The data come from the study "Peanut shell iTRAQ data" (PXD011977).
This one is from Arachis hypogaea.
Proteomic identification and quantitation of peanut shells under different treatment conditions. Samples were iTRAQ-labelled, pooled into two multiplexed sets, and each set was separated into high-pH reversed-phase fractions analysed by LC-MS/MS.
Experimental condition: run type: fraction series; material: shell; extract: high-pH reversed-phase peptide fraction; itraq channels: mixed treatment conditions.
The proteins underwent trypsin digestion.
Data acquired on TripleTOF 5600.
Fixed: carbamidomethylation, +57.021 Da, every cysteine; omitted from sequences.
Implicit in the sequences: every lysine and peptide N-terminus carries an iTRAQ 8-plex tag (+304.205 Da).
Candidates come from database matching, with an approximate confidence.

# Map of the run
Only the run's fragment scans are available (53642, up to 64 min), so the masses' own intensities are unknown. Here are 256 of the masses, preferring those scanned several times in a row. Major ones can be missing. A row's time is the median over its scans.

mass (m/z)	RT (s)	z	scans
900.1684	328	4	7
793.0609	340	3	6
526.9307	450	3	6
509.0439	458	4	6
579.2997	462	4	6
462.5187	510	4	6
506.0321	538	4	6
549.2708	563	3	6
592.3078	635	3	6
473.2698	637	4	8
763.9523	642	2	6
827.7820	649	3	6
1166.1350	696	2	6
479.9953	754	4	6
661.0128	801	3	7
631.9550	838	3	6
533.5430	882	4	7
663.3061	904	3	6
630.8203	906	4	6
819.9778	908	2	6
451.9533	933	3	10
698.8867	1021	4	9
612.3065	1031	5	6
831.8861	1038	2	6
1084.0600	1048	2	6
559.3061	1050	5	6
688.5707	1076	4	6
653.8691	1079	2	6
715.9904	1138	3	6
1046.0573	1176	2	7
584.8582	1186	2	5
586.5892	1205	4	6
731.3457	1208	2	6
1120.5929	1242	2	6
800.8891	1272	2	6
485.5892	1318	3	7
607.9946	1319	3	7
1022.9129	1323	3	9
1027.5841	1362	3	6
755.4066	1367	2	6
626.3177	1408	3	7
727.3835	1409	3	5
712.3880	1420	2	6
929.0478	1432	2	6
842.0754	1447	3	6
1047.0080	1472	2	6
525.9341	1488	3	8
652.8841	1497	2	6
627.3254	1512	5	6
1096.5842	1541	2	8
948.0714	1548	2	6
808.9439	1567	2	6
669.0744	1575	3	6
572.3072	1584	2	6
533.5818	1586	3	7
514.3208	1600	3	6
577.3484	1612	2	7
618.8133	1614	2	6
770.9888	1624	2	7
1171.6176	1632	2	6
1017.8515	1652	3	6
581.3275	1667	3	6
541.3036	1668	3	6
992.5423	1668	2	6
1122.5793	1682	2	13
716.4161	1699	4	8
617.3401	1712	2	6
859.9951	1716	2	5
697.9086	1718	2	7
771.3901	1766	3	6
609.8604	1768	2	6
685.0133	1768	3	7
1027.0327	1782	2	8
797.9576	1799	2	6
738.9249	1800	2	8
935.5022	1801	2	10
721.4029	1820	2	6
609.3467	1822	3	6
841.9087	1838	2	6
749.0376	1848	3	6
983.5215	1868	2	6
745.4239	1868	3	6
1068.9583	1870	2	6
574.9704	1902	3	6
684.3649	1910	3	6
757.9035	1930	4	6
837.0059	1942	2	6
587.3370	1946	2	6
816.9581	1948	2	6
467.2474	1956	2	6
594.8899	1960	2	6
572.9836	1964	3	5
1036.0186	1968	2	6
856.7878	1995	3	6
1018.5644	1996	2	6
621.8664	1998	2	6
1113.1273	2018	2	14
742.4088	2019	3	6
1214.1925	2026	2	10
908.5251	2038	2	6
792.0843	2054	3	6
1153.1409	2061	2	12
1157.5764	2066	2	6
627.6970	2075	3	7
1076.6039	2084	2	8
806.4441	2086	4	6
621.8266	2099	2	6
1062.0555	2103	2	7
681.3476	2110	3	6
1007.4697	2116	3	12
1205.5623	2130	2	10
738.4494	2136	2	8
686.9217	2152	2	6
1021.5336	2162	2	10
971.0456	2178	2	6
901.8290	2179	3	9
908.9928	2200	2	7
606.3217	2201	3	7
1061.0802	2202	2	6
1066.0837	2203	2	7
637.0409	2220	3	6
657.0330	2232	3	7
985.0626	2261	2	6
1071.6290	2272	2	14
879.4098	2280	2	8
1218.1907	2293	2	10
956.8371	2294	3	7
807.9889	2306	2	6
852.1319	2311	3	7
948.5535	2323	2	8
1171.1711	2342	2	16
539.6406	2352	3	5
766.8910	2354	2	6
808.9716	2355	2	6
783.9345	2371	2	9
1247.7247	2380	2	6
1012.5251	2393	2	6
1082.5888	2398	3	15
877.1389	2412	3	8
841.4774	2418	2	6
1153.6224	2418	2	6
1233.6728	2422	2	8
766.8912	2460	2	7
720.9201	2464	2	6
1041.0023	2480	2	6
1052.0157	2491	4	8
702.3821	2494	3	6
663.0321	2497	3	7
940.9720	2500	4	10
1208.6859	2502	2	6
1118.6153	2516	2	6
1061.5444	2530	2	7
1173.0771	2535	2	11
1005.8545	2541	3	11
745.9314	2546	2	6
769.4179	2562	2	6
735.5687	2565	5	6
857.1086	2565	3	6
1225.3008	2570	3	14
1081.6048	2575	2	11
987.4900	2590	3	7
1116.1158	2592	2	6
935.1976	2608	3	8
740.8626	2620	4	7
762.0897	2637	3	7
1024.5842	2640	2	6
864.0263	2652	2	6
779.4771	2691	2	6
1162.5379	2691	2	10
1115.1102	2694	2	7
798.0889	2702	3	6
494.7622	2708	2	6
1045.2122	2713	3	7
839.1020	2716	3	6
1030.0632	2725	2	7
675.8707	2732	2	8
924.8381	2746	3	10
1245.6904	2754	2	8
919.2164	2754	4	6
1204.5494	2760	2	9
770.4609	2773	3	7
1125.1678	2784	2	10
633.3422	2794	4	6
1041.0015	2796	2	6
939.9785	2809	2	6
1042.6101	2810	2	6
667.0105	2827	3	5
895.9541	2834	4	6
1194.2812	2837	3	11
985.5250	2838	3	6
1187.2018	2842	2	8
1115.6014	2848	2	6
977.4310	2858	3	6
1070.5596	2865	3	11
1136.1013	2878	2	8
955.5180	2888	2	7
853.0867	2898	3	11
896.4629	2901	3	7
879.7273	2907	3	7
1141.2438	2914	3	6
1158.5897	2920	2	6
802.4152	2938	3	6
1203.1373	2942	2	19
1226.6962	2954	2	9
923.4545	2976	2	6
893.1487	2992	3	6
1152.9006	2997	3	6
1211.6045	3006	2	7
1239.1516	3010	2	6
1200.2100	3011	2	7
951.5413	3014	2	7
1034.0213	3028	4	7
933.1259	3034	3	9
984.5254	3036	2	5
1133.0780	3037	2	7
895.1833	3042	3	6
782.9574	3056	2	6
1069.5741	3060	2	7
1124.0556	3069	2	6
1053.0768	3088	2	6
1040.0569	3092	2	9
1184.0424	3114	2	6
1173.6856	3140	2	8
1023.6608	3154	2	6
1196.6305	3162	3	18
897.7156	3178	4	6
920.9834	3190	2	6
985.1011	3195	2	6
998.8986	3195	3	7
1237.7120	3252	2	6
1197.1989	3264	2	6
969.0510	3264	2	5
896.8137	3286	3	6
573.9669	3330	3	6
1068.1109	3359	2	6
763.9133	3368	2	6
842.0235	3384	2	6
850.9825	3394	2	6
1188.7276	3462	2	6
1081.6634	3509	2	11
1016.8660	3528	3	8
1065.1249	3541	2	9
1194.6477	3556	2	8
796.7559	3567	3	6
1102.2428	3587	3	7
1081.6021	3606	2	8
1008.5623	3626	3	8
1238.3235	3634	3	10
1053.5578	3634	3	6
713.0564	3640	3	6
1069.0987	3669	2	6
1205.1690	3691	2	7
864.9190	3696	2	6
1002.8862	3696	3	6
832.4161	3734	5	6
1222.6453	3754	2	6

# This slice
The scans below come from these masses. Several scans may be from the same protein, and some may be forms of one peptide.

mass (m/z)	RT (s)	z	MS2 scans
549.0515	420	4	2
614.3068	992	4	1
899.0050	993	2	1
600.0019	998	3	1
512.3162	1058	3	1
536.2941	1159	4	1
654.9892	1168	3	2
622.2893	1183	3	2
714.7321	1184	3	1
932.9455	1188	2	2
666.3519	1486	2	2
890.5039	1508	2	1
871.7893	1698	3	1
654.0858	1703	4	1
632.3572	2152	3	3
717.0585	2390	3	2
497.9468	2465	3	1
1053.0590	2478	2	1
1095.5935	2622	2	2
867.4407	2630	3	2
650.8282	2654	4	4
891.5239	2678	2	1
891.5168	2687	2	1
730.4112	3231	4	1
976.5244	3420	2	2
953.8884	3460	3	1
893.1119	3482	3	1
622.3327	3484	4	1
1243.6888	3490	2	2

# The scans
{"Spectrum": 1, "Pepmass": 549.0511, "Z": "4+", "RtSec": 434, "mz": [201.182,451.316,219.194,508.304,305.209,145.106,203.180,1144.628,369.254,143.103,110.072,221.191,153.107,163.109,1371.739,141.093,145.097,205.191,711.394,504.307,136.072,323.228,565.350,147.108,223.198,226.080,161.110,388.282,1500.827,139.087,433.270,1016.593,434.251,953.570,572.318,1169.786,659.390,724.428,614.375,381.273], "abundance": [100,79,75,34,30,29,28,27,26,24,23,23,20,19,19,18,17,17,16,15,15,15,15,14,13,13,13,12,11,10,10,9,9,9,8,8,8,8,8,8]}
Interpreted peaks: 451.316 -> y1 +K; 565.350 -> y2 +N; 369.254 -> b1++ +K; 508.304 -> b3++ +YD; 1144.628 -> b4 +E; 1371.739 -> b6 +IN; 1500.827 -> b7 +E; 136.072 -> Imm-Y; 305.209 -> intact tag
Proposed peptide: KYDEINEQNK - 99%
Source protein: Uncharacterized protein (Ahy_A06g028755, A0A445CRR2)

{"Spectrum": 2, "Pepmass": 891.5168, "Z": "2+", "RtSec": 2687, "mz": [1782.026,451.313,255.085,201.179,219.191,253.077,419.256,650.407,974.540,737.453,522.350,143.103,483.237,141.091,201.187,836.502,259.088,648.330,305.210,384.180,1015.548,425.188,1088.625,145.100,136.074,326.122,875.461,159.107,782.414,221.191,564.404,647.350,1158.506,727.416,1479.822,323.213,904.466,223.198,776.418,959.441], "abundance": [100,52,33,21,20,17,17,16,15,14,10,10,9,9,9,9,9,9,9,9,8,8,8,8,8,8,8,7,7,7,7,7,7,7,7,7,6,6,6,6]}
Interpreted peaks: 451.313 -> y1 +K; 564.404 -> y2 +L; 419.256 -> b1 +N; 776.418 -> b4 +IDE; 875.461 -> b5 +V; 974.540 -> b6 +V; 305.210 -> intact tag
Proposed peptide: NIDEVVLMLK - 99%
Source protein: Coatomer subunit beta (Ahy_B09g094594, A0A444XBN7)

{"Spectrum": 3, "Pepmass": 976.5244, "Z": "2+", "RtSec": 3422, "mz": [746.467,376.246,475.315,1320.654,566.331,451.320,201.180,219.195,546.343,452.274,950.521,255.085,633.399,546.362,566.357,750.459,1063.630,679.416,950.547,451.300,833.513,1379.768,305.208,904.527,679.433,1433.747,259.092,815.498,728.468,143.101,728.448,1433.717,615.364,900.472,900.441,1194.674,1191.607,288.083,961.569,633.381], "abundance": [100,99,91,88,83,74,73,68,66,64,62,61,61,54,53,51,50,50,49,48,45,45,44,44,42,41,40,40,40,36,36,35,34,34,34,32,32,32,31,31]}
Interpreted peaks: 900.472 -> y7; 452.274 -> b1 +F
Proposed peptide: FLTLASDFSSLQYR - 60%
Source protein: Uncharacterized protein (Ahy_A06g028755, A0A445CRR2), if the peptide is right
Likely also present: AVASISAGNDELIGQMIAEAIDK [z=3] - 451.320 -> y1; 475.315 -> b2; 679.433 -> y3; 746.467 -> b5; 950.547 -> y6; 1063.630 -> y7; 1194.674 -> y8

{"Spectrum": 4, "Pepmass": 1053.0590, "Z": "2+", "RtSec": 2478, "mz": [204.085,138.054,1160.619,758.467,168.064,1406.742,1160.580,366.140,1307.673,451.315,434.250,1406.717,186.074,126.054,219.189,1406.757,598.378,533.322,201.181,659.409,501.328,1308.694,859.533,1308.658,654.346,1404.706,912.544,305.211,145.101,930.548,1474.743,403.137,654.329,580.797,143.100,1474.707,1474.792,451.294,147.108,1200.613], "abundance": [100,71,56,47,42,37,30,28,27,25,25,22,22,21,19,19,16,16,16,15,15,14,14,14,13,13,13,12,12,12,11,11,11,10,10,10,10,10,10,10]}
Interpreted peaks: 434.250 -> b1 +E; 305.211 -> intact tag
Proposed peptide: EFFEETFSPTIGAAVR - 60%; or EQGENRTLLTELNQR - 10%
Another sequence also explains some of the peaks.
Source protein: K Homology domain-containing protein (Ahy_B10g105540, A0A444X8C6), if the peptide is right

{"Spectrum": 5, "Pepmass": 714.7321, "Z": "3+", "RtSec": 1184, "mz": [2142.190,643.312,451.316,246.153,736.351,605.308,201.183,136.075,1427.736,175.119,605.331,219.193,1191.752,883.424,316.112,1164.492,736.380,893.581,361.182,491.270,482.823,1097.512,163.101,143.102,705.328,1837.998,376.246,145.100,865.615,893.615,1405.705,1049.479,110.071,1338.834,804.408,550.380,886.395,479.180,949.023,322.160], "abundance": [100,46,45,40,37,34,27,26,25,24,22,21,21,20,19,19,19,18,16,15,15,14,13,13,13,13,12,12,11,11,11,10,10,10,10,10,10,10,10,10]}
Interpreted peaks: 175.119 -> y1 +R; 246.153 -> y2 +A; 361.182 -> y3 +D; 705.328 -> y6 +TQD; 1405.705 -> y13; 893.615 -> b3 +KGV; 482.823 -> b4++ +A; 1191.752 -> b6 +IN; 1338.834 -> b7 +F; 949.023 -> b12++; 865.615 -> a3
Proposed peptide: KGVAINFVTQDDAR - 99%
Source protein: RNA helicase (Ahy_B09g095296, A0A444XDG9)

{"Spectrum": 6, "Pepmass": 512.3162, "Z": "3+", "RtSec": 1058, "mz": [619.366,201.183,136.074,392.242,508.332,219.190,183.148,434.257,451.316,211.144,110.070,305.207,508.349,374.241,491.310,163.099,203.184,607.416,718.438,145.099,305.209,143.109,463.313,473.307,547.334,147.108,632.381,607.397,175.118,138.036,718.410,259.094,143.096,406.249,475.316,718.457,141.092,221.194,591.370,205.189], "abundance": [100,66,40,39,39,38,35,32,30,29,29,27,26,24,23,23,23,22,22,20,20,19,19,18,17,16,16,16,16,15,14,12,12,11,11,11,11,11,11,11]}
Interpreted peaks: 451.316 -> y1 +K; 508.332 -> y2 +G; 607.416 -> y3 +V; 392.242 -> b1 +S; 491.310 -> b2 +V; 619.366 -> b3 +Q; 718.438 -> b4 +V; 473.307 -> b2-H2O; 463.313 -> a2; 591.370 -> a3; 305.209 -> intact tag
Proposed peptide: SVQVPLVGK - 99%
Source protein: Lipid-binding serum glycoprotein C-terminal domain-containing protein (Ahy_A07g031239, A0A445C392)

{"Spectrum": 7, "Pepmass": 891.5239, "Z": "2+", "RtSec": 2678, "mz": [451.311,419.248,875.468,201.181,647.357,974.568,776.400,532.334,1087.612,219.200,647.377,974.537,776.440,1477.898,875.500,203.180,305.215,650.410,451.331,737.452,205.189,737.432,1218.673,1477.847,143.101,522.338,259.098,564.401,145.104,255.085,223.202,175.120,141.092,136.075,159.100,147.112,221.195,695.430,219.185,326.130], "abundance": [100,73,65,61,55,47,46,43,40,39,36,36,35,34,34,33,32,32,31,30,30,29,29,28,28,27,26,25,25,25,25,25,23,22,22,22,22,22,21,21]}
Same precursor as scan 2 and at about the same time. Recurring here: scan 2's b1, b4, b5, b6, y1 and y2.
Interpreted peaks: 451.311 -> y1 +K; 564.401 -> y2 +L; 695.430 -> y3 +M; 419.248 -> b1 +N; 532.334 -> b2 +I; 647.357 -> b3 +D; 776.400 -> b4 +E; 875.468 -> b5 +V; 974.537 -> b6 +V; 1087.612 -> b7 +L; 1218.673 -> b8 +M
Proposed peptide: NIDEVVLMLK - 99%
Source protein: Coatomer subunit beta (Ahy_B09g094594, A0A444XBN7)

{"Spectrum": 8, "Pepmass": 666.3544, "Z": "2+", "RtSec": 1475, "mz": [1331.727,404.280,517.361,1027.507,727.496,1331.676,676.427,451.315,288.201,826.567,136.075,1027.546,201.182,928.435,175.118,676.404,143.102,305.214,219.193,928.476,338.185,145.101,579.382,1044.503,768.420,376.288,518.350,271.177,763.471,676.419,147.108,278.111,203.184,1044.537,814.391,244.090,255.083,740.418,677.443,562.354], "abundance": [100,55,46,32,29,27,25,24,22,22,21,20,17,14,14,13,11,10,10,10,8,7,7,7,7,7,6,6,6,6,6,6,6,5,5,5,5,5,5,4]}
Interpreted peaks: 175.118 -> y1 +R; 288.201 -> y2 +L; 928.435 -> y7; 404.280 -> b1 +V; 768.420 -> b4 +NSY; 1044.537 -> b6 +FE; 271.177 -> y2-NH3; 1027.507 -> b6-NH3; 376.288 -> a1; 740.418 -> a4; 1331.727 -> p; 136.075 -> Imm-Y; 305.214 -> intact tag
Proposed peptide: VNSYFELR - 99%
Source protein: Uncharacterized protein (Ahy_A06g028755, A0A445CRR2)

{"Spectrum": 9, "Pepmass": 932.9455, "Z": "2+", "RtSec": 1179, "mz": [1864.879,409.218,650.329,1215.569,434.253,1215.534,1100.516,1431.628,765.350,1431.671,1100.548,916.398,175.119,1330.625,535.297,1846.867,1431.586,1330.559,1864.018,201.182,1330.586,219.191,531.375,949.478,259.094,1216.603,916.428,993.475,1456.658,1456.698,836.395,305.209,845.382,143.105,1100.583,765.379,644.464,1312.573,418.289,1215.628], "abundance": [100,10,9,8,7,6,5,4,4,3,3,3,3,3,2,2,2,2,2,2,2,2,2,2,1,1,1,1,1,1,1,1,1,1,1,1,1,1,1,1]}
Interpreted peaks: 175.119 -> y1 +R; 409.218 -> y3 +AY; 845.382 -> y7; 916.428 -> y8 +A; 1100.548 -> y10 +AI; 1215.569 -> y11 +D; 1330.586 -> y12 +N[+0.9840]; 1431.628 -> y13 +T; 434.253 -> b1 +E; 535.297 -> b2 +T; 650.329 -> b3 +N[+0.9840]; 765.350 -> b4 +D; 836.395 -> b5 +A; 949.478 -> b6 +I; 1456.658 -> b11; 1312.573 -> y12-H2O; 1864.879 -> p
Proposed peptide: ETN[+0.9840]DAIASAYDAYR - 99%
Source protein: Succinate-semialdehyde dehydrogenase (Ahy_A07g035935, A0A445CEU3)

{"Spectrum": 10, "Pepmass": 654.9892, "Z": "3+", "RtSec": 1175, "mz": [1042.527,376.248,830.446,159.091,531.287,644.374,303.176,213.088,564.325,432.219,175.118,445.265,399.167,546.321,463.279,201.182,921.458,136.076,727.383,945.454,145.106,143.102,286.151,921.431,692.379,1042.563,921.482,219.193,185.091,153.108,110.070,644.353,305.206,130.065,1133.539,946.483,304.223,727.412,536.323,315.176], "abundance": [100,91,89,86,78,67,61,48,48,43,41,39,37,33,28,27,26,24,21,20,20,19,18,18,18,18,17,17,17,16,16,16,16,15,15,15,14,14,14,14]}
Interpreted peaks: 175.118 -> y1 +R; 303.176 -> y2 +Q; 432.219 -> y3 +E; 531.287 -> y4 +V; 644.374 -> y5 +L; 830.446 -> y6 +W; 1042.527 -> y8 +PD; 376.248 -> b1 +A; 463.279 -> b2 +S; 564.325 -> b3 +T; 692.379 -> b4 +Q; 921.458 -> b6 +ND; 1133.539 -> b8 +PD; 286.151 -> y2-NH3; 445.265 -> b2-H2O; 546.321 -> b3-H2O; 185.091 -> internal DP-CO; 213.088 -> internal DP; 399.167 -> internal PDW; 159.091 -> Imm-W
Proposed peptide: ASTQNDPDWLVEQR - 99%
Source protein: Lysosomal Pro-X carboxypeptidase (Ahy_A01g003312, A0A445ESM2)

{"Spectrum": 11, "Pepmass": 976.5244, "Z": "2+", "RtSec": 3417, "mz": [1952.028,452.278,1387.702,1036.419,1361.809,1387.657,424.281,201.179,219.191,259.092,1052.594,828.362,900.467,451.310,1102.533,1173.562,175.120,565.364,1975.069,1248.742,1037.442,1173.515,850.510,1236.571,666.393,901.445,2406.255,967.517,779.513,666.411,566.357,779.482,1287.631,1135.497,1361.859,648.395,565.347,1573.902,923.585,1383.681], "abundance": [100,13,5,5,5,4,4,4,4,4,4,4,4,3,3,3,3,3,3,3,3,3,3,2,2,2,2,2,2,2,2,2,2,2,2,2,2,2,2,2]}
Interpreted peaks: 175.120 -> y1 +R; 900.467 -> y7; 1102.533 -> y9 +SD; 1173.562 -> y10 +A; 1387.702 -> y12 +TL; 452.278 -> b1 +F; 565.364 -> b2 +L; 666.411 -> b3 +T; 779.482 -> b4 +L; 1052.594 -> b7 +ASD; 648.395 -> b3-H2O; 424.281 -> a1; 967.517 -> p-H2O++
Proposed peptide: FLTLASDFSSLQYR - 99%
Source protein: Uncharacterized protein (Ahy_A06g028755, A0A445CRR2)

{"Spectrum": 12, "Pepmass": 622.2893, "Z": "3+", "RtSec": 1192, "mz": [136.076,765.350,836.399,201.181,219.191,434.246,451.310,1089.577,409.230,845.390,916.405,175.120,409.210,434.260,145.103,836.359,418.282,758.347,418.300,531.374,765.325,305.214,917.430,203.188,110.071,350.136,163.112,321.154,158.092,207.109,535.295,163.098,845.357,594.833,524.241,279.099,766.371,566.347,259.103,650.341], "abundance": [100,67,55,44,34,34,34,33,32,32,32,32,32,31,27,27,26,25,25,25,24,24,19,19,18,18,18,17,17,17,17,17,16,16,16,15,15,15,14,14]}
Same neutral mass as scan 9, in a different charge state and at about the same time. The peaks in common include that scan's b1, b2, b3, b4, b5, y1 and y7.
Interpreted peaks: 175.120 -> y1 +R; 524.241 -> y4 +DAY; 758.347 -> y6 +AY; 845.390 -> y7 +S; 916.405 -> y8 +A; 434.260 -> b1 +E; 535.295 -> b2 +T; 650.341 -> b3 +N[+0.9840]; 765.350 -> b4 +D; 836.399 -> b5 +A; 158.092 -> y1-NH3; 321.154 -> y2-NH3; 279.099 -> internal YD; 350.136 -> internal AYD; 136.076 -> Imm-Y; 305.214 -> intact tag
Proposed peptide: ETN[+0.9840]DAIASAYDAYR - 98%
Source protein: Succinate-semialdehyde dehydrogenase (Ahy_A07g035935, A0A445CEU3)

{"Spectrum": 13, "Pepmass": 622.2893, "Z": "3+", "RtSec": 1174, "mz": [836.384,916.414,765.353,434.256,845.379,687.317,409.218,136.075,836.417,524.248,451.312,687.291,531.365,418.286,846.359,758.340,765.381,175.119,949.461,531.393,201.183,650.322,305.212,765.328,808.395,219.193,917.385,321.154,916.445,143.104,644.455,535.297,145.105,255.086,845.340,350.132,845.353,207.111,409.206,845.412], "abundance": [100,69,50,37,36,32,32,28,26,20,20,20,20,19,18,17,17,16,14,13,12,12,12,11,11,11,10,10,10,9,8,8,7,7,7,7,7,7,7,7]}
The same precursor as scan 12 and at about the same time. Recurring here: scan 12's b2, b4, b5, y1, y4, y6, y7 and y8.
Interpreted peaks: 175.119 -> y1 +R; 409.218 -> y3 +AY; 524.248 -> y4 +D; 687.317 -> y5 +Y; 758.340 -> y6 +A; 845.379 -> y7 +S; 916.414 -> y8 +A; 434.256 -> b1 +E; 535.297 -> b2 +T; 650.322 -> b3 +N[+0.9840]; 765.353 -> b4 +D; 836.384 -> b5 +A; 949.461 -> b6 +I; 321.154 -> y2-NH3; 808.395 -> a5; 350.132 -> internal AYD; 136.075 -> Imm-Y; 305.212 -> intact tag
Proposed peptide: ETN[+0.9840]DAIASAYDAYR - 99%
Source protein: Succinate-semialdehyde dehydrogenase (Ahy_A07g035935, A0A445CEU3)

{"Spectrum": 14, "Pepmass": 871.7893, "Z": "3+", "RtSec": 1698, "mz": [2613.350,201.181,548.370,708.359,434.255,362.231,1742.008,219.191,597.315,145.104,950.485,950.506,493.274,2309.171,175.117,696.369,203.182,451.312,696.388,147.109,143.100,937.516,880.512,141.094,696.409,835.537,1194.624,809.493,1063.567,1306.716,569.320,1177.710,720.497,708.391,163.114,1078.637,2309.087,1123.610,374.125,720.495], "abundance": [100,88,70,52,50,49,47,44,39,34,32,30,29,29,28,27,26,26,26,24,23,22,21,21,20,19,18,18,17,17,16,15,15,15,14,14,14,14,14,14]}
Interpreted peaks: 175.117 -> y1 +R; 720.497 -> y3 +LK; 1306.716 -> y8; 362.231 -> b1 +G; 493.274 -> b2 +M; 708.359 -> b4 +SQ; 950.485 -> b6 +LE; 1063.567 -> b7 +L; 2613.350 -> p
Proposed peptide: GMSQLELEDEVQDDLKR - 99%
Source protein: Coatomer subunit beta (Ahy_B09g094594, A0A444XBN7)

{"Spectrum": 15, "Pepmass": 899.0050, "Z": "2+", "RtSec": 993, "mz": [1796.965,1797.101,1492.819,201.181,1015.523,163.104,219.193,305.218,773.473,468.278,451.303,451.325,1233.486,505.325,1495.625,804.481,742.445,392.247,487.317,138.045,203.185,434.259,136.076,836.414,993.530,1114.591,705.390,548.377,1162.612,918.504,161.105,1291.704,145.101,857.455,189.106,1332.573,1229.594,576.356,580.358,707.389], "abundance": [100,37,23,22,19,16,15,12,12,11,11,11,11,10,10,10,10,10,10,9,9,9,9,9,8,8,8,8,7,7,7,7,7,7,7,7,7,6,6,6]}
Interpreted peaks: 451.325 -> y1 +K; 392.247 -> b1 +S; 505.325 -> b2 +I; 576.356 -> b3 +A; 804.481 -> b5 +EV; 918.504 -> b6 +N; 1162.612 -> b8 +ED; 487.317 -> b2-H2O; 548.377 -> a3
Proposed peptide: SIAEVNEDALK - 99%
Source protein: Uncharacterized protein (Ahy_A06g028755, A0A445CRR2)

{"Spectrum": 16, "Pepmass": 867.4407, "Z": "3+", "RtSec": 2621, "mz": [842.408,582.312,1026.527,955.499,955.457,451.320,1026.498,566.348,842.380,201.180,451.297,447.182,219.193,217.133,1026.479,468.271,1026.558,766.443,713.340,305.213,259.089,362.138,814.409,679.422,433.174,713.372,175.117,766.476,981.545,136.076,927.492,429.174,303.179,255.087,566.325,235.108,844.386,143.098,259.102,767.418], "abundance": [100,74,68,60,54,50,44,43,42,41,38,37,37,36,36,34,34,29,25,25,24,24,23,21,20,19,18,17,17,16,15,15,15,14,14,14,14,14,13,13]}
Interpreted peaks: 451.320 -> y1 +K; 566.348 -> y2 +D; 679.422 -> y3 +L; 766.476 -> y4 +S; 981.545 -> y6 +NT; 468.271 -> b1 +Y; 582.312 -> b2 +N; 713.372 -> b3 +M; 842.408 -> b4 +E; 955.499 -> b5 +L; 1026.527 -> b6 +A; 814.409 -> y12-H2O++; 927.492 -> a5; 235.108 -> internal FS; 136.076 -> Imm-Y; 305.213 -> intact tag
Proposed peptide: YNMELAPFSDFNTSLDK - 99%
Source protein: Enoyl-[acyl-carrier-protein] reductase, mitochondrial (Ahy_A08g039246, A0A445BVQ2)

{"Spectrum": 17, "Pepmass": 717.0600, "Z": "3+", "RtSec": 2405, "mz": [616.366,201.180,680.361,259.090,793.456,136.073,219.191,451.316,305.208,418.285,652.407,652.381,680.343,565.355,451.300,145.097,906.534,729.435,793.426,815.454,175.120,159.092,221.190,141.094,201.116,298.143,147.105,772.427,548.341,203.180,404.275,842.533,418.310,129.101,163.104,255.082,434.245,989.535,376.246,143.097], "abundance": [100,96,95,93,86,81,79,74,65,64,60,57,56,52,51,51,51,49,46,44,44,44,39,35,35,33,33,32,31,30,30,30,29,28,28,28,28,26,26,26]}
Interpreted peaks: 451.316 -> y1 +K; 565.355 -> y2 +N; 652.381 -> y3 +S; 815.454 -> y4 +Y; 680.361 -> b3 +LM[+15.9949]D; 793.456 -> b4 +I; 906.534 -> b5 +L; 548.341 -> y2-NH3
Proposed peptide: LM[+15.9949]DILIN[+0.9840]SLYSNK - 60%; or LM[+15.9949]DILINSLYSNK with an M+1 precursor - 25%
The extra dalton could be deamidation or an isotope peak.
Source protein: Endoplasmin homolog (Ahy_A07g034704, A0A445CCH7)

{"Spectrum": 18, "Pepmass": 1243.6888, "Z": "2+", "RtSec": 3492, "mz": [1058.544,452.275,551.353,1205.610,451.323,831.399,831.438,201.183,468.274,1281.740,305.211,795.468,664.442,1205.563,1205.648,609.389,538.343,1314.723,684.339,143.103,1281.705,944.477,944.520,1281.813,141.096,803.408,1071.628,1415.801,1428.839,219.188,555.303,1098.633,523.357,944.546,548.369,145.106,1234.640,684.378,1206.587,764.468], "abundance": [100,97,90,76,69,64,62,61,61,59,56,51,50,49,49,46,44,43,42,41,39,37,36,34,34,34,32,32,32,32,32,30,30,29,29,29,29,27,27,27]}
Interpreted peaks: 451.323 -> y1 +K; 538.343 -> y2 +S; 609.389 -> y3 +A; 795.468 -> y4 +W; 1071.628 -> y6 +YL; 1281.740 -> y8 +PI; 1428.839 -> y9 +F; 468.274 -> b1 +Y; 555.303 -> b2 +S; 684.339 -> b3 +E; 944.520 -> b5 +FI; 1058.544 -> b6 +N; 1205.610 -> b7 +F; 305.211 -> intact tag
Proposed peptide: YSEFINFPIYLWASK - 99%
Source protein: Endoplasmin homolog (Ahy_A07g034704, A0A445CCH7)

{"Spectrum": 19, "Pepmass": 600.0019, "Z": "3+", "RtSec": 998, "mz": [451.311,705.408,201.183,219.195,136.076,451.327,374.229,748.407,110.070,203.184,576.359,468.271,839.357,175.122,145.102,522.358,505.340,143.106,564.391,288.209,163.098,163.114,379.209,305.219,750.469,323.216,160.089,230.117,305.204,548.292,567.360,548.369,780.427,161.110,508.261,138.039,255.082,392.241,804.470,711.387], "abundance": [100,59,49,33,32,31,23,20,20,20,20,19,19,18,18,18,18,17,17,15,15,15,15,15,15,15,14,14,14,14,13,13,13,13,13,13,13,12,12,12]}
Interpreted peaks: 451.311 -> y1 +K; 564.391 -> y2 +L; 750.469 -> y4 +DA; 392.241 -> b1 +S; 576.359 -> b3 +IA; 705.408 -> b4 +E; 804.470 -> b5 +V; 548.369 -> a3
Proposed peptide: SIAEVNEDALK with an M+1 precursor - 65%; or SIAEVN[+0.9840]EDALK - 35%
The extra dalton could be deamidation or an isotope peak.
Source protein: Uncharacterized protein (Ahy_A06g028755, A0A445CRR2)

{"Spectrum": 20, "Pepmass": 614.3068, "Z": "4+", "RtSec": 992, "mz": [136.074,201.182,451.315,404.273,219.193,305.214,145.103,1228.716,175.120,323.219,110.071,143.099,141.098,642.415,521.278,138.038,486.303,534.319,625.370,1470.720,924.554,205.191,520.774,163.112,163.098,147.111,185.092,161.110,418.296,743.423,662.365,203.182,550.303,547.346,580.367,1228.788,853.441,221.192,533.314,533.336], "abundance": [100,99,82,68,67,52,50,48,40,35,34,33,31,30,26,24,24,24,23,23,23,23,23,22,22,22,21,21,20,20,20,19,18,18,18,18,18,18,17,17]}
Interpreted peaks: 451.315 -> y1 +K; 580.367 -> y2 +E; 743.423 -> y3 +Y; 550.303 -> y6++ +NEI; 418.296 -> b1 +I; 547.346 -> b2 +E; 110.071 -> Imm-H; 136.074 -> Imm-Y; 305.214 -> intact tag
Proposed peptide: IENLQSHDNNEIYEK - 90%
Source protein: Importin subunit alpha (Ahy_Scaffold6g108188, A0A444WPU7)

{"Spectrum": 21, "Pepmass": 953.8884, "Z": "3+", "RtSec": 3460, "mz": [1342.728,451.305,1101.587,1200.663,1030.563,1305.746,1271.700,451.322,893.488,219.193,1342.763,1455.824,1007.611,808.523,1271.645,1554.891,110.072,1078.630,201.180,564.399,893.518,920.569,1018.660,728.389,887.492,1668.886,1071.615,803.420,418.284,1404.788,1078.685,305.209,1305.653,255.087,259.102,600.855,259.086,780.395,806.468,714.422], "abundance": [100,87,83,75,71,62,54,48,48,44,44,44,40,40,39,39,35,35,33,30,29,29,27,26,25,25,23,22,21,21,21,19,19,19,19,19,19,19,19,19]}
Interpreted peaks: 451.322 -> y1 +K; 564.399 -> y2 +I; 920.569 -> y5 +QEV; 1007.611 -> y6 +S; 1078.630 -> y7 +A; 1305.746 -> y10 +GGI; 893.518 -> b6; 1030.563 -> b7 +H; 1101.587 -> b8 +A; 1200.663 -> b9 +V; 1271.700 -> b10 +A; 1342.728 -> b11 +A; 1455.824 -> b12 +L; 1554.891 -> b13 +V; 806.468 -> b14++ +G; 110.072 -> Imm-H
Proposed peptide: FGAAELHAVAALVGGIASQEVIK - 99%
Source protein: NEDD8-activating enzyme E1 regulatory subunit (Ahy_B03g067133, A0A445A5W6)

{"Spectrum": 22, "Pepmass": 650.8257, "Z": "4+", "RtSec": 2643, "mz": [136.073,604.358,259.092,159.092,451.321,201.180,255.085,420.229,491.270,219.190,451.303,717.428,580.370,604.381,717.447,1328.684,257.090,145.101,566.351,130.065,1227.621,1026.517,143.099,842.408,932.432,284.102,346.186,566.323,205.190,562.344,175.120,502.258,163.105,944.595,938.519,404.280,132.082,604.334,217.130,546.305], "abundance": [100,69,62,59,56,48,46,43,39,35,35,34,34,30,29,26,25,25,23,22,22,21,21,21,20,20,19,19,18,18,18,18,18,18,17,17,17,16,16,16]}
Same neutral mass as scan 16, in a different charge state and at about the same time. The peaks in common include that scan's b4, b6, y1 and y2.
Interpreted peaks: 451.321 -> y1 +K; 566.351 -> y2 +D; 491.270 -> y6++; 842.408 -> b4; 1026.517 -> b6 +LA; 136.073 -> Imm-Y
Proposed peptide: YNMELAPFSDFNTSLDK - 90%
Source protein: Enoyl-[acyl-carrier-protein] reductase, mitochondrial (Ahy_A08g039246, A0A445BVQ2)

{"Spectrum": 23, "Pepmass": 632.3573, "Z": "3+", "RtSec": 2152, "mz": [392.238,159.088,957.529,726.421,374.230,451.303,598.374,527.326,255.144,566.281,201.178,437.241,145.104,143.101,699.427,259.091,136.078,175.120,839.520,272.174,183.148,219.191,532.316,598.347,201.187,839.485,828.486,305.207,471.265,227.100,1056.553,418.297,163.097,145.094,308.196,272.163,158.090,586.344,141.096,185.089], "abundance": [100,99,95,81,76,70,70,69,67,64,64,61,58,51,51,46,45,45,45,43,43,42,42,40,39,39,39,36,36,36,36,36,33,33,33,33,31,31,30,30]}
Interpreted peaks: 175.120 -> y1 +R; 272.174 -> y2 +P; 527.326 -> y5 +GVV; 598.374 -> y6 +A; 726.421 -> y7 +Q; 839.520 -> y8 +I; 392.238 -> b1 +S; 586.344 -> b3 +PP; 699.427 -> b4 +I; 828.486 -> b5 +E; 957.529 -> b6 +E; 158.090 -> y1-NH3; 255.144 -> y2-NH3; 308.196 -> internal PPI; 437.241 -> internal PPIE; 566.281 -> internal PPIEE
Proposed peptide: SPPIEEVIQAGVVPR - 99%
Source protein: Importin subunit alpha (Ahy_Scaffold6g108188, A0A444WPU7)

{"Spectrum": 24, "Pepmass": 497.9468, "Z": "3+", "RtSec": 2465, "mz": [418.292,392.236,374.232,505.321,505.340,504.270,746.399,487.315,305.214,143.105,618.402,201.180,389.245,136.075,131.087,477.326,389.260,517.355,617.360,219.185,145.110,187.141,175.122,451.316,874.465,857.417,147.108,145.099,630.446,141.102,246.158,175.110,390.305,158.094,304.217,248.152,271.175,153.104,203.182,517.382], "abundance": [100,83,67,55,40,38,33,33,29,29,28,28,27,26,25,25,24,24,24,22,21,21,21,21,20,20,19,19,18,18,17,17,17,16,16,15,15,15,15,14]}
Interpreted peaks: 175.122 -> y1 +R; 389.245 -> y3 +TL; 504.270 -> y4 +D; 617.360 -> y5 +L; 746.399 -> y6 +E; 874.465 -> y7 +Q; 392.236 -> b1 +S; 505.321 -> b2 +L; 618.402 -> b3 +L; 158.094 -> y1-NH3; 271.175 -> y2-NH3; 857.417 -> y7-NH3; 487.315 -> b2-H2O; 477.326 -> a2
Proposed peptide: SLLQELDTLR - 99%
Source protein: Uncharacterized protein (Ahy_A06g028755, A0A445CRR2)

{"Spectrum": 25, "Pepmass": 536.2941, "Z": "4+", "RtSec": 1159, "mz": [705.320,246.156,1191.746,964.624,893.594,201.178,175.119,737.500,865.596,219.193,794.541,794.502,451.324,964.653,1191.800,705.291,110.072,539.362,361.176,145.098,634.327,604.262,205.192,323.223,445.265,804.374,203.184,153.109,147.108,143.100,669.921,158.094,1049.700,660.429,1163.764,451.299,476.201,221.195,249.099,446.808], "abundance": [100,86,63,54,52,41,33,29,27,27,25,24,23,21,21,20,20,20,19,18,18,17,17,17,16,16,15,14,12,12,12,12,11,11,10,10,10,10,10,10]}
Same neutral mass as scan 5, at another charge and at about the same time. Shared peaks include scan 5's b3, b6, y1, y2, y3 and y6.
Interpreted peaks: 175.119 -> y1 +R; 246.156 -> y2 +A; 361.176 -> y3 +D; 476.201 -> y4 +D; 604.262 -> y5 +Q; 705.320 -> y6 +T; 804.374 -> y7 +V; 737.500 -> b1 +K; 794.541 -> b2 +G; 893.594 -> b3 +V; 964.653 -> b4 +A; 539.362 -> b5++ +I; 1191.746 -> b6 +N; 669.921 -> b7++ +F; 158.094 -> y1-NH3; 865.596 -> a3; 1163.764 -> a6
Proposed peptide: KGVAINFVTQDDAR - 99%
Source protein: RNA helicase (Ahy_B09g095296, A0A444XDG9)

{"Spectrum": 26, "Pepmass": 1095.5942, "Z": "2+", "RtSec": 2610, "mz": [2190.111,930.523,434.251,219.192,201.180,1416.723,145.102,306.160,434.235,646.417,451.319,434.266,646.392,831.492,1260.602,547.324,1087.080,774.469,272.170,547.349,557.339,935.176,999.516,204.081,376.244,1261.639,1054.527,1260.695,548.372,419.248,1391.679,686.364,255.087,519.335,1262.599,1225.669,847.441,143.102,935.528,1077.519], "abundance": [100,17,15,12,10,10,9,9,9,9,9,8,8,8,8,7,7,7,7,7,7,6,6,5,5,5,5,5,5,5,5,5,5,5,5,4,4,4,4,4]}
Interpreted peaks: 272.170 -> y2 +PR; 557.339 -> y5 +TAL; 930.523 -> y8 +MLE; 1260.602 -> y11 +SQD; 1416.723 -> y13 +GV; 434.251 -> b1 +E; 547.349 -> b2 +I; 646.417 -> b3 +V; 774.469 -> b4 +Q; 831.492 -> b5 +G; 1260.695 -> b9; 519.335 -> a2; 1087.080 -> p-NH3++
Proposed peptide: EIVQGVSQDMLETALPR - 99%
Source protein: G-patch domain-containing protein (DS421_19g644850, A0A6B9V783)

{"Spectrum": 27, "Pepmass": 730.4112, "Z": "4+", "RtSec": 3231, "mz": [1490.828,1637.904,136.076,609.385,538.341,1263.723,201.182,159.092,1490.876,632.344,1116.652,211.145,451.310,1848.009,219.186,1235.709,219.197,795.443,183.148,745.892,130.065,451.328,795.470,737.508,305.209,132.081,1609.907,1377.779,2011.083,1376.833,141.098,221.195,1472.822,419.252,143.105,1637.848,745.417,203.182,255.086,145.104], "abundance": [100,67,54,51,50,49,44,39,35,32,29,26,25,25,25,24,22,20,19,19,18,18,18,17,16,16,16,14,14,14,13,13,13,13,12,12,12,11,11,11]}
Against scan 18, this peptide measures about 432.25 Da heavier. Shared peaks include scan 18's y2, y3 and y4. Shifted by that mass: scan 18's b6 to 1490.828 (b7 here).
Interpreted peaks: 451.310 -> y1 +K; 538.341 -> y2 +S; 609.385 -> y3 +A; 795.470 -> y4 +W; 737.508 -> b1 +K; 1116.652 -> b4 +YSE; 1263.723 -> b5 +F; 1490.828 -> b7 +IN; 1637.904 -> b8 +F; 1848.009 -> b10 +PI; 2011.083 -> b11 +Y; 1472.822 -> b7-H2O; 1235.709 -> a5; 1609.907 -> a8; 183.148 -> internal PI-CO; 211.145 -> internal PI; 136.076 -> Imm-Y; 159.092 -> Imm-W; 305.209 -> intact tag
Proposed peptide: KYSEFINFPIYLWASK - 99%
Source protein: Endoplasmin homolog (Ahy_A07g034704, A0A445CCH7)

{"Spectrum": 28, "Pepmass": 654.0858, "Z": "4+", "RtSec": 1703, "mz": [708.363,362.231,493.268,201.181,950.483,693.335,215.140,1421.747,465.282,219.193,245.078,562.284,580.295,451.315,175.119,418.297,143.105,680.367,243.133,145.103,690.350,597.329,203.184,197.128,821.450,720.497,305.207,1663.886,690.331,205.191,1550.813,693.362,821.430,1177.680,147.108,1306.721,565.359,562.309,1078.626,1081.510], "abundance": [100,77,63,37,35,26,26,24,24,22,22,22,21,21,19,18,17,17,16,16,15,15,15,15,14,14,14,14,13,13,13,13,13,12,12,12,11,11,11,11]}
The same neutral mass as scan 14, in a different charge state and at about the same time. Recurring here: scan 14's b1, b2, b4, b6, y1, y3 and y8.
Interpreted peaks: 175.119 -> y1 +R; 720.497 -> y3 +LK; 1078.626 -> y6 +QDD; 1177.680 -> y7 +V; 1306.721 -> y8 +E; 1421.747 -> y9 +D; 1550.813 -> y10 +E; 1663.886 -> y11 +L; 362.231 -> b1 +G; 493.268 -> b2 +M; 708.363 -> b4 +SQ; 821.450 -> b5 +L; 950.483 -> b6 +E; 690.350 -> b4-H2O; 465.282 -> a2; 680.367 -> a4; 215.140 -> internal LE-CO; 243.133 -> internal LE; 245.078 -> internal ED
Proposed peptide: GMSQLELEDEVQDDLKR - 99%
Source protein: Coatomer subunit beta (Ahy_B09g094594, A0A444XBN7)

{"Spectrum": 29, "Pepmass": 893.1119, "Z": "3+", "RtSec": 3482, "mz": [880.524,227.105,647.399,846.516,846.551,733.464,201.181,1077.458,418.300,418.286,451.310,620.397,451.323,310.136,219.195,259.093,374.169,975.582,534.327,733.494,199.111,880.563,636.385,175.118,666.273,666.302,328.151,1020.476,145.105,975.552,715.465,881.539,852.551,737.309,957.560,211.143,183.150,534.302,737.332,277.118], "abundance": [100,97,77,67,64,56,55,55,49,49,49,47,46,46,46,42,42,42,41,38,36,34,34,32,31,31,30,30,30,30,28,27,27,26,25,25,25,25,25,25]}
Interpreted peaks: 175.118 -> y1 +R; 737.332 -> y7; 1020.476 -> y9 +PW; 1077.458 -> y10 +G; 534.327 -> b3 +GTA; 647.399 -> b4 +I; 975.582 -> b7 +LNT; 957.560 -> b7-H2O
Proposed peptide: GTAILNTIFDSYGPWAGDMSTR - 90%
Source protein: Tr-type G domain-containing protein (Ahy_B02g060289, A0A445AIA8)

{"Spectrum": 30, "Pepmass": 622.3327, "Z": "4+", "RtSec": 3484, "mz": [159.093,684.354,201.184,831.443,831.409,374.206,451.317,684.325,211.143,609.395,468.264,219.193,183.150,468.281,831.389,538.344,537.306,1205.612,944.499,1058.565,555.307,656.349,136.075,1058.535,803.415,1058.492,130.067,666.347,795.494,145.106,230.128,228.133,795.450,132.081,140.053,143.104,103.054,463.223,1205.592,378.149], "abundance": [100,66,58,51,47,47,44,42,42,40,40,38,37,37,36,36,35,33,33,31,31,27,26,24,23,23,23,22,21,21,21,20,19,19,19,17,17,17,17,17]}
The same neutral mass as scan 18, at another charge and at about the same time. Shared peaks include scan 18's b2, b3, b5, b6, b7, y1, y2 and y3.
Interpreted peaks: 451.317 -> y1 +K; 538.344 -> y2 +S; 609.395 -> y3 +A; 468.281 -> b1 +Y; 555.307 -> b2 +S; 684.354 -> b3 +E; 831.409 -> b4 +F; 944.499 -> b5 +I; 1058.535 -> b6 +N; 1205.612 -> b7 +F; 537.306 -> b2-H2O; 666.347 -> b3-H2O; 656.349 -> a3; 183.150 -> internal PI-CO; 211.143 -> internal PI; 228.133 -> internal IN; 374.206 -> internal PIY; 136.075 -> Imm-Y; 159.093 -> Imm-W
Proposed peptide: YSEFINFPIYLWASK - 99%
Source protein: Endoplasmin homolog (Ahy_A07g034704, A0A445CCH7)

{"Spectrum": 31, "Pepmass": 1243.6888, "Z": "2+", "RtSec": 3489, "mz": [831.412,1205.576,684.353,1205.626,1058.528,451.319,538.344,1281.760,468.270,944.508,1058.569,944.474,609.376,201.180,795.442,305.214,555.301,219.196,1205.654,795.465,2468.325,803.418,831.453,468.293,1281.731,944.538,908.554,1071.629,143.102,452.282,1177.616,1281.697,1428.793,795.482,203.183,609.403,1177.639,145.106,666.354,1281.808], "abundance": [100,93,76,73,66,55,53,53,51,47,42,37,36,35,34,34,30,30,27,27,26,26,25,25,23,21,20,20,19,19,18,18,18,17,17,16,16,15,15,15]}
The same precursor as scan 18 and at about the same time. Recurring here: that scan's b6, b7, y1, y2, y3, y4, y6 and y8.
Interpreted peaks: 451.319 -> y1 +K; 538.344 -> y2 +S; 609.376 -> y3 +A; 795.465 -> y4 +W; 908.554 -> y5 +L; 1071.629 -> y6 +Y; 1281.760 -> y8 +PI; 1428.793 -> y9 +F; 468.270 -> b1 +Y; 555.301 -> b2 +S; 684.353 -> b3 +E; 831.412 -> b4 +F; 944.508 -> b5 +I; 1058.528 -> b6 +N; 1205.626 -> b7 +F; 803.418 -> a4; 1177.616 -> a7; 305.214 -> intact tag
Proposed peptide: YSEFINFPIYLWASK - 99%
Source protein: Endoplasmin homolog (Ahy_A07g034704, A0A445CCH7)

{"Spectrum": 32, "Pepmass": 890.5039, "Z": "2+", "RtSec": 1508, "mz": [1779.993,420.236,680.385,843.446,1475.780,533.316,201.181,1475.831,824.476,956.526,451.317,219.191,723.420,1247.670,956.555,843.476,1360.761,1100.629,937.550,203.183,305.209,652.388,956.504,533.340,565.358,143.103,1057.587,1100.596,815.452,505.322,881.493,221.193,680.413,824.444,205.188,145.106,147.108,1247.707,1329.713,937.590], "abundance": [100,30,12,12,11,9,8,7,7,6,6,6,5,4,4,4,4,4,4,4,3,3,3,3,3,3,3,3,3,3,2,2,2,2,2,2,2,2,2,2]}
Interpreted peaks: 451.317 -> y1 +K; 565.358 -> y2 +N; 723.420 -> y4 +GT; 824.476 -> y5 +T; 937.550 -> y6 +I; 1100.629 -> y7 +Y; 1247.707 -> y8 +F; 1360.761 -> y9 +I; 420.236 -> b1 +D; 533.316 -> b2 +I; 680.385 -> b3 +F; 843.446 -> b4 +Y; 956.526 -> b5 +I; 1057.587 -> b6 +T; 1329.713 -> b9 +GTN; 505.322 -> a2; 652.388 -> a3; 815.452 -> a4; 881.493 -> p-H2O++; 1779.993 -> p; 305.209 -> intact tag
Proposed peptide: DIFYITGTNK - 99%
Source protein: Endoplasmin homolog (Ahy_A07g034704, A0A445CCH7)

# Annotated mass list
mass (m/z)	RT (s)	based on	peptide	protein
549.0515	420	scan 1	KYDEINEQNK	Uncharacterized protein (A0A445CRR2)
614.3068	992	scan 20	IENLQSHDNNEIYEK	Importin subunit alpha (A0A444WPU7)
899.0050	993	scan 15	SIAEVNEDALK	Uncharacterized protein (A0A445CRR2)
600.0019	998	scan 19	SIAEVNEDALK with an M+1 precursor (uncertain)	Uncharacterized protein (A0A445CRR2)
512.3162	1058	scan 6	SVQVPLVGK	Lipid-binding serum glycoprotein C-terminal domain-containing protein (A0A445C392)
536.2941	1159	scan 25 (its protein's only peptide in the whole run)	KGVAINFVTQDDAR	RNA helicase (A0A444XDG9) (rests on one peptide)
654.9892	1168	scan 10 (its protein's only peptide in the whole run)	ASTQNDPDWLVEQR	Lysosomal Pro-X carboxypeptidase (A0A445ESM2) (rests on one peptide)
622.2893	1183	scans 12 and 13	ETN[+0.9840]DAIASAYDAYR	Succinate-semialdehyde dehydrogenase (A0A445CEU3)
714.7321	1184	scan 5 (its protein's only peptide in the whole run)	KGVAINFVTQDDAR	RNA helicase (A0A444XDG9) (rests on one peptide)
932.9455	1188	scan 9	ETN[+0.9840]DAIASAYDAYR	Succinate-semialdehyde dehydrogenase (A0A445CEU3)
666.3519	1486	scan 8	VNSYFELR	Uncharacterized protein (A0A445CRR2)
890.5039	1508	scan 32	DIFYITGTNK	Endoplasmin homolog (A0A445CCH7)
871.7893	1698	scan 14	GMSQLELEDEVQDDLKR	Coatomer subunit beta (A0A444XBN7)
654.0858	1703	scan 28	GMSQLELEDEVQDDLKR	Coatomer subunit beta (A0A444XBN7)
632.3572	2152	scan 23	SPPIEEVIQAGVVPR	Importin subunit alpha (A0A444WPU7)
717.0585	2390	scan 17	LM[+15.9949]DILIN[+0.9840]SLYSNK (uncertain)	Endoplasmin homolog (A0A445CCH7)
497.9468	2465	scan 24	SLLQELDTLR	Uncharacterized protein (A0A445CRR2)
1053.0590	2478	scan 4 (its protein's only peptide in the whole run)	EFFEETFSPTIGAAVR (uncertain)	K Homology domain-containing protein (A0A444X8C6), if the peptide is right (rests on one peptide)
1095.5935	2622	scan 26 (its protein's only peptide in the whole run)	EIVQGVSQDMLETALPR	G-patch domain-containing protein (A0A6B9V783) (rests on one peptide)
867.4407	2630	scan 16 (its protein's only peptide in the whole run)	YNMELAPFSDFNTSLDK	Enoyl-[acyl-carrier-protein] reductase, mitochondrial (A0A445BVQ2) (rests on one peptide)
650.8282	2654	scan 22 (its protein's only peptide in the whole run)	YNMELAPFSDFNTSLDK	Enoyl-[acyl-carrier-protein] reductase, mitochondrial (A0A445BVQ2) (rests on one peptide)
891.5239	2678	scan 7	NIDEVVLMLK	Coatomer subunit beta (A0A444XBN7)
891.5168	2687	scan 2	NIDEVVLMLK	Coatomer subunit beta (A0A444XBN7)
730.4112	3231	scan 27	KYSEFINFPIYLWASK	Endoplasmin homolog (A0A445CCH7)
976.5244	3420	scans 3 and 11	FLTLASDFSSLQYR	Uncharacterized protein (A0A445CRR2)
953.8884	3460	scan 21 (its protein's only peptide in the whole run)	FGAAELHAVAALVGGIASQEVIK	NEDD8-activating enzyme E1 regulatory subunit (A0A445A5W6) (rests on one peptide)
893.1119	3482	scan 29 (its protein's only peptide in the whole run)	GTAILNTIFDSYGPWAGDMSTR	Tr-type G domain-containing protein (A0A445AIA8) (rests on one peptide)
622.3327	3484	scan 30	YSEFINFPIYLWASK	Endoplasmin homolog (A0A445CCH7)
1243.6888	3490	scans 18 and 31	YSEFINFPIYLWASK	Endoplasmin homolog (A0A445CCH7)

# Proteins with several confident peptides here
- Scans 1, 8, 11, 15, 19 and 24: 5 peptides of Uncharacterized protein (Ahy_A06g028755, A0A445CRR2). These scans cover residues 30-39, 60-73, 204-211, 975-985 and 1156-1165 of its 2067 residues. Scan 3 may belong here too.
- Scans 2, 7, 14 and 28: 2 peptides of Coatomer subunit beta (Ahy_B09g094594, A0A444XBN7). These scans cover residues 348-357 and 685-701 of its 976 residues.
- Scans 17, 18, 27, 30, 31 and 32: 4 peptides of Endoplasmin homolog (Ahy_A07g034704, A0A445CCH7). These scans cover residues 89-101, 272-287 and 565-574 of its 805 residues.
- Scans 20 and 23: 2 peptides of Importin subunit alpha (Ahy_Scaffold6g108188, A0A444WPU7). These scans cover residues 113-127 and 525-539 of its 583 residues.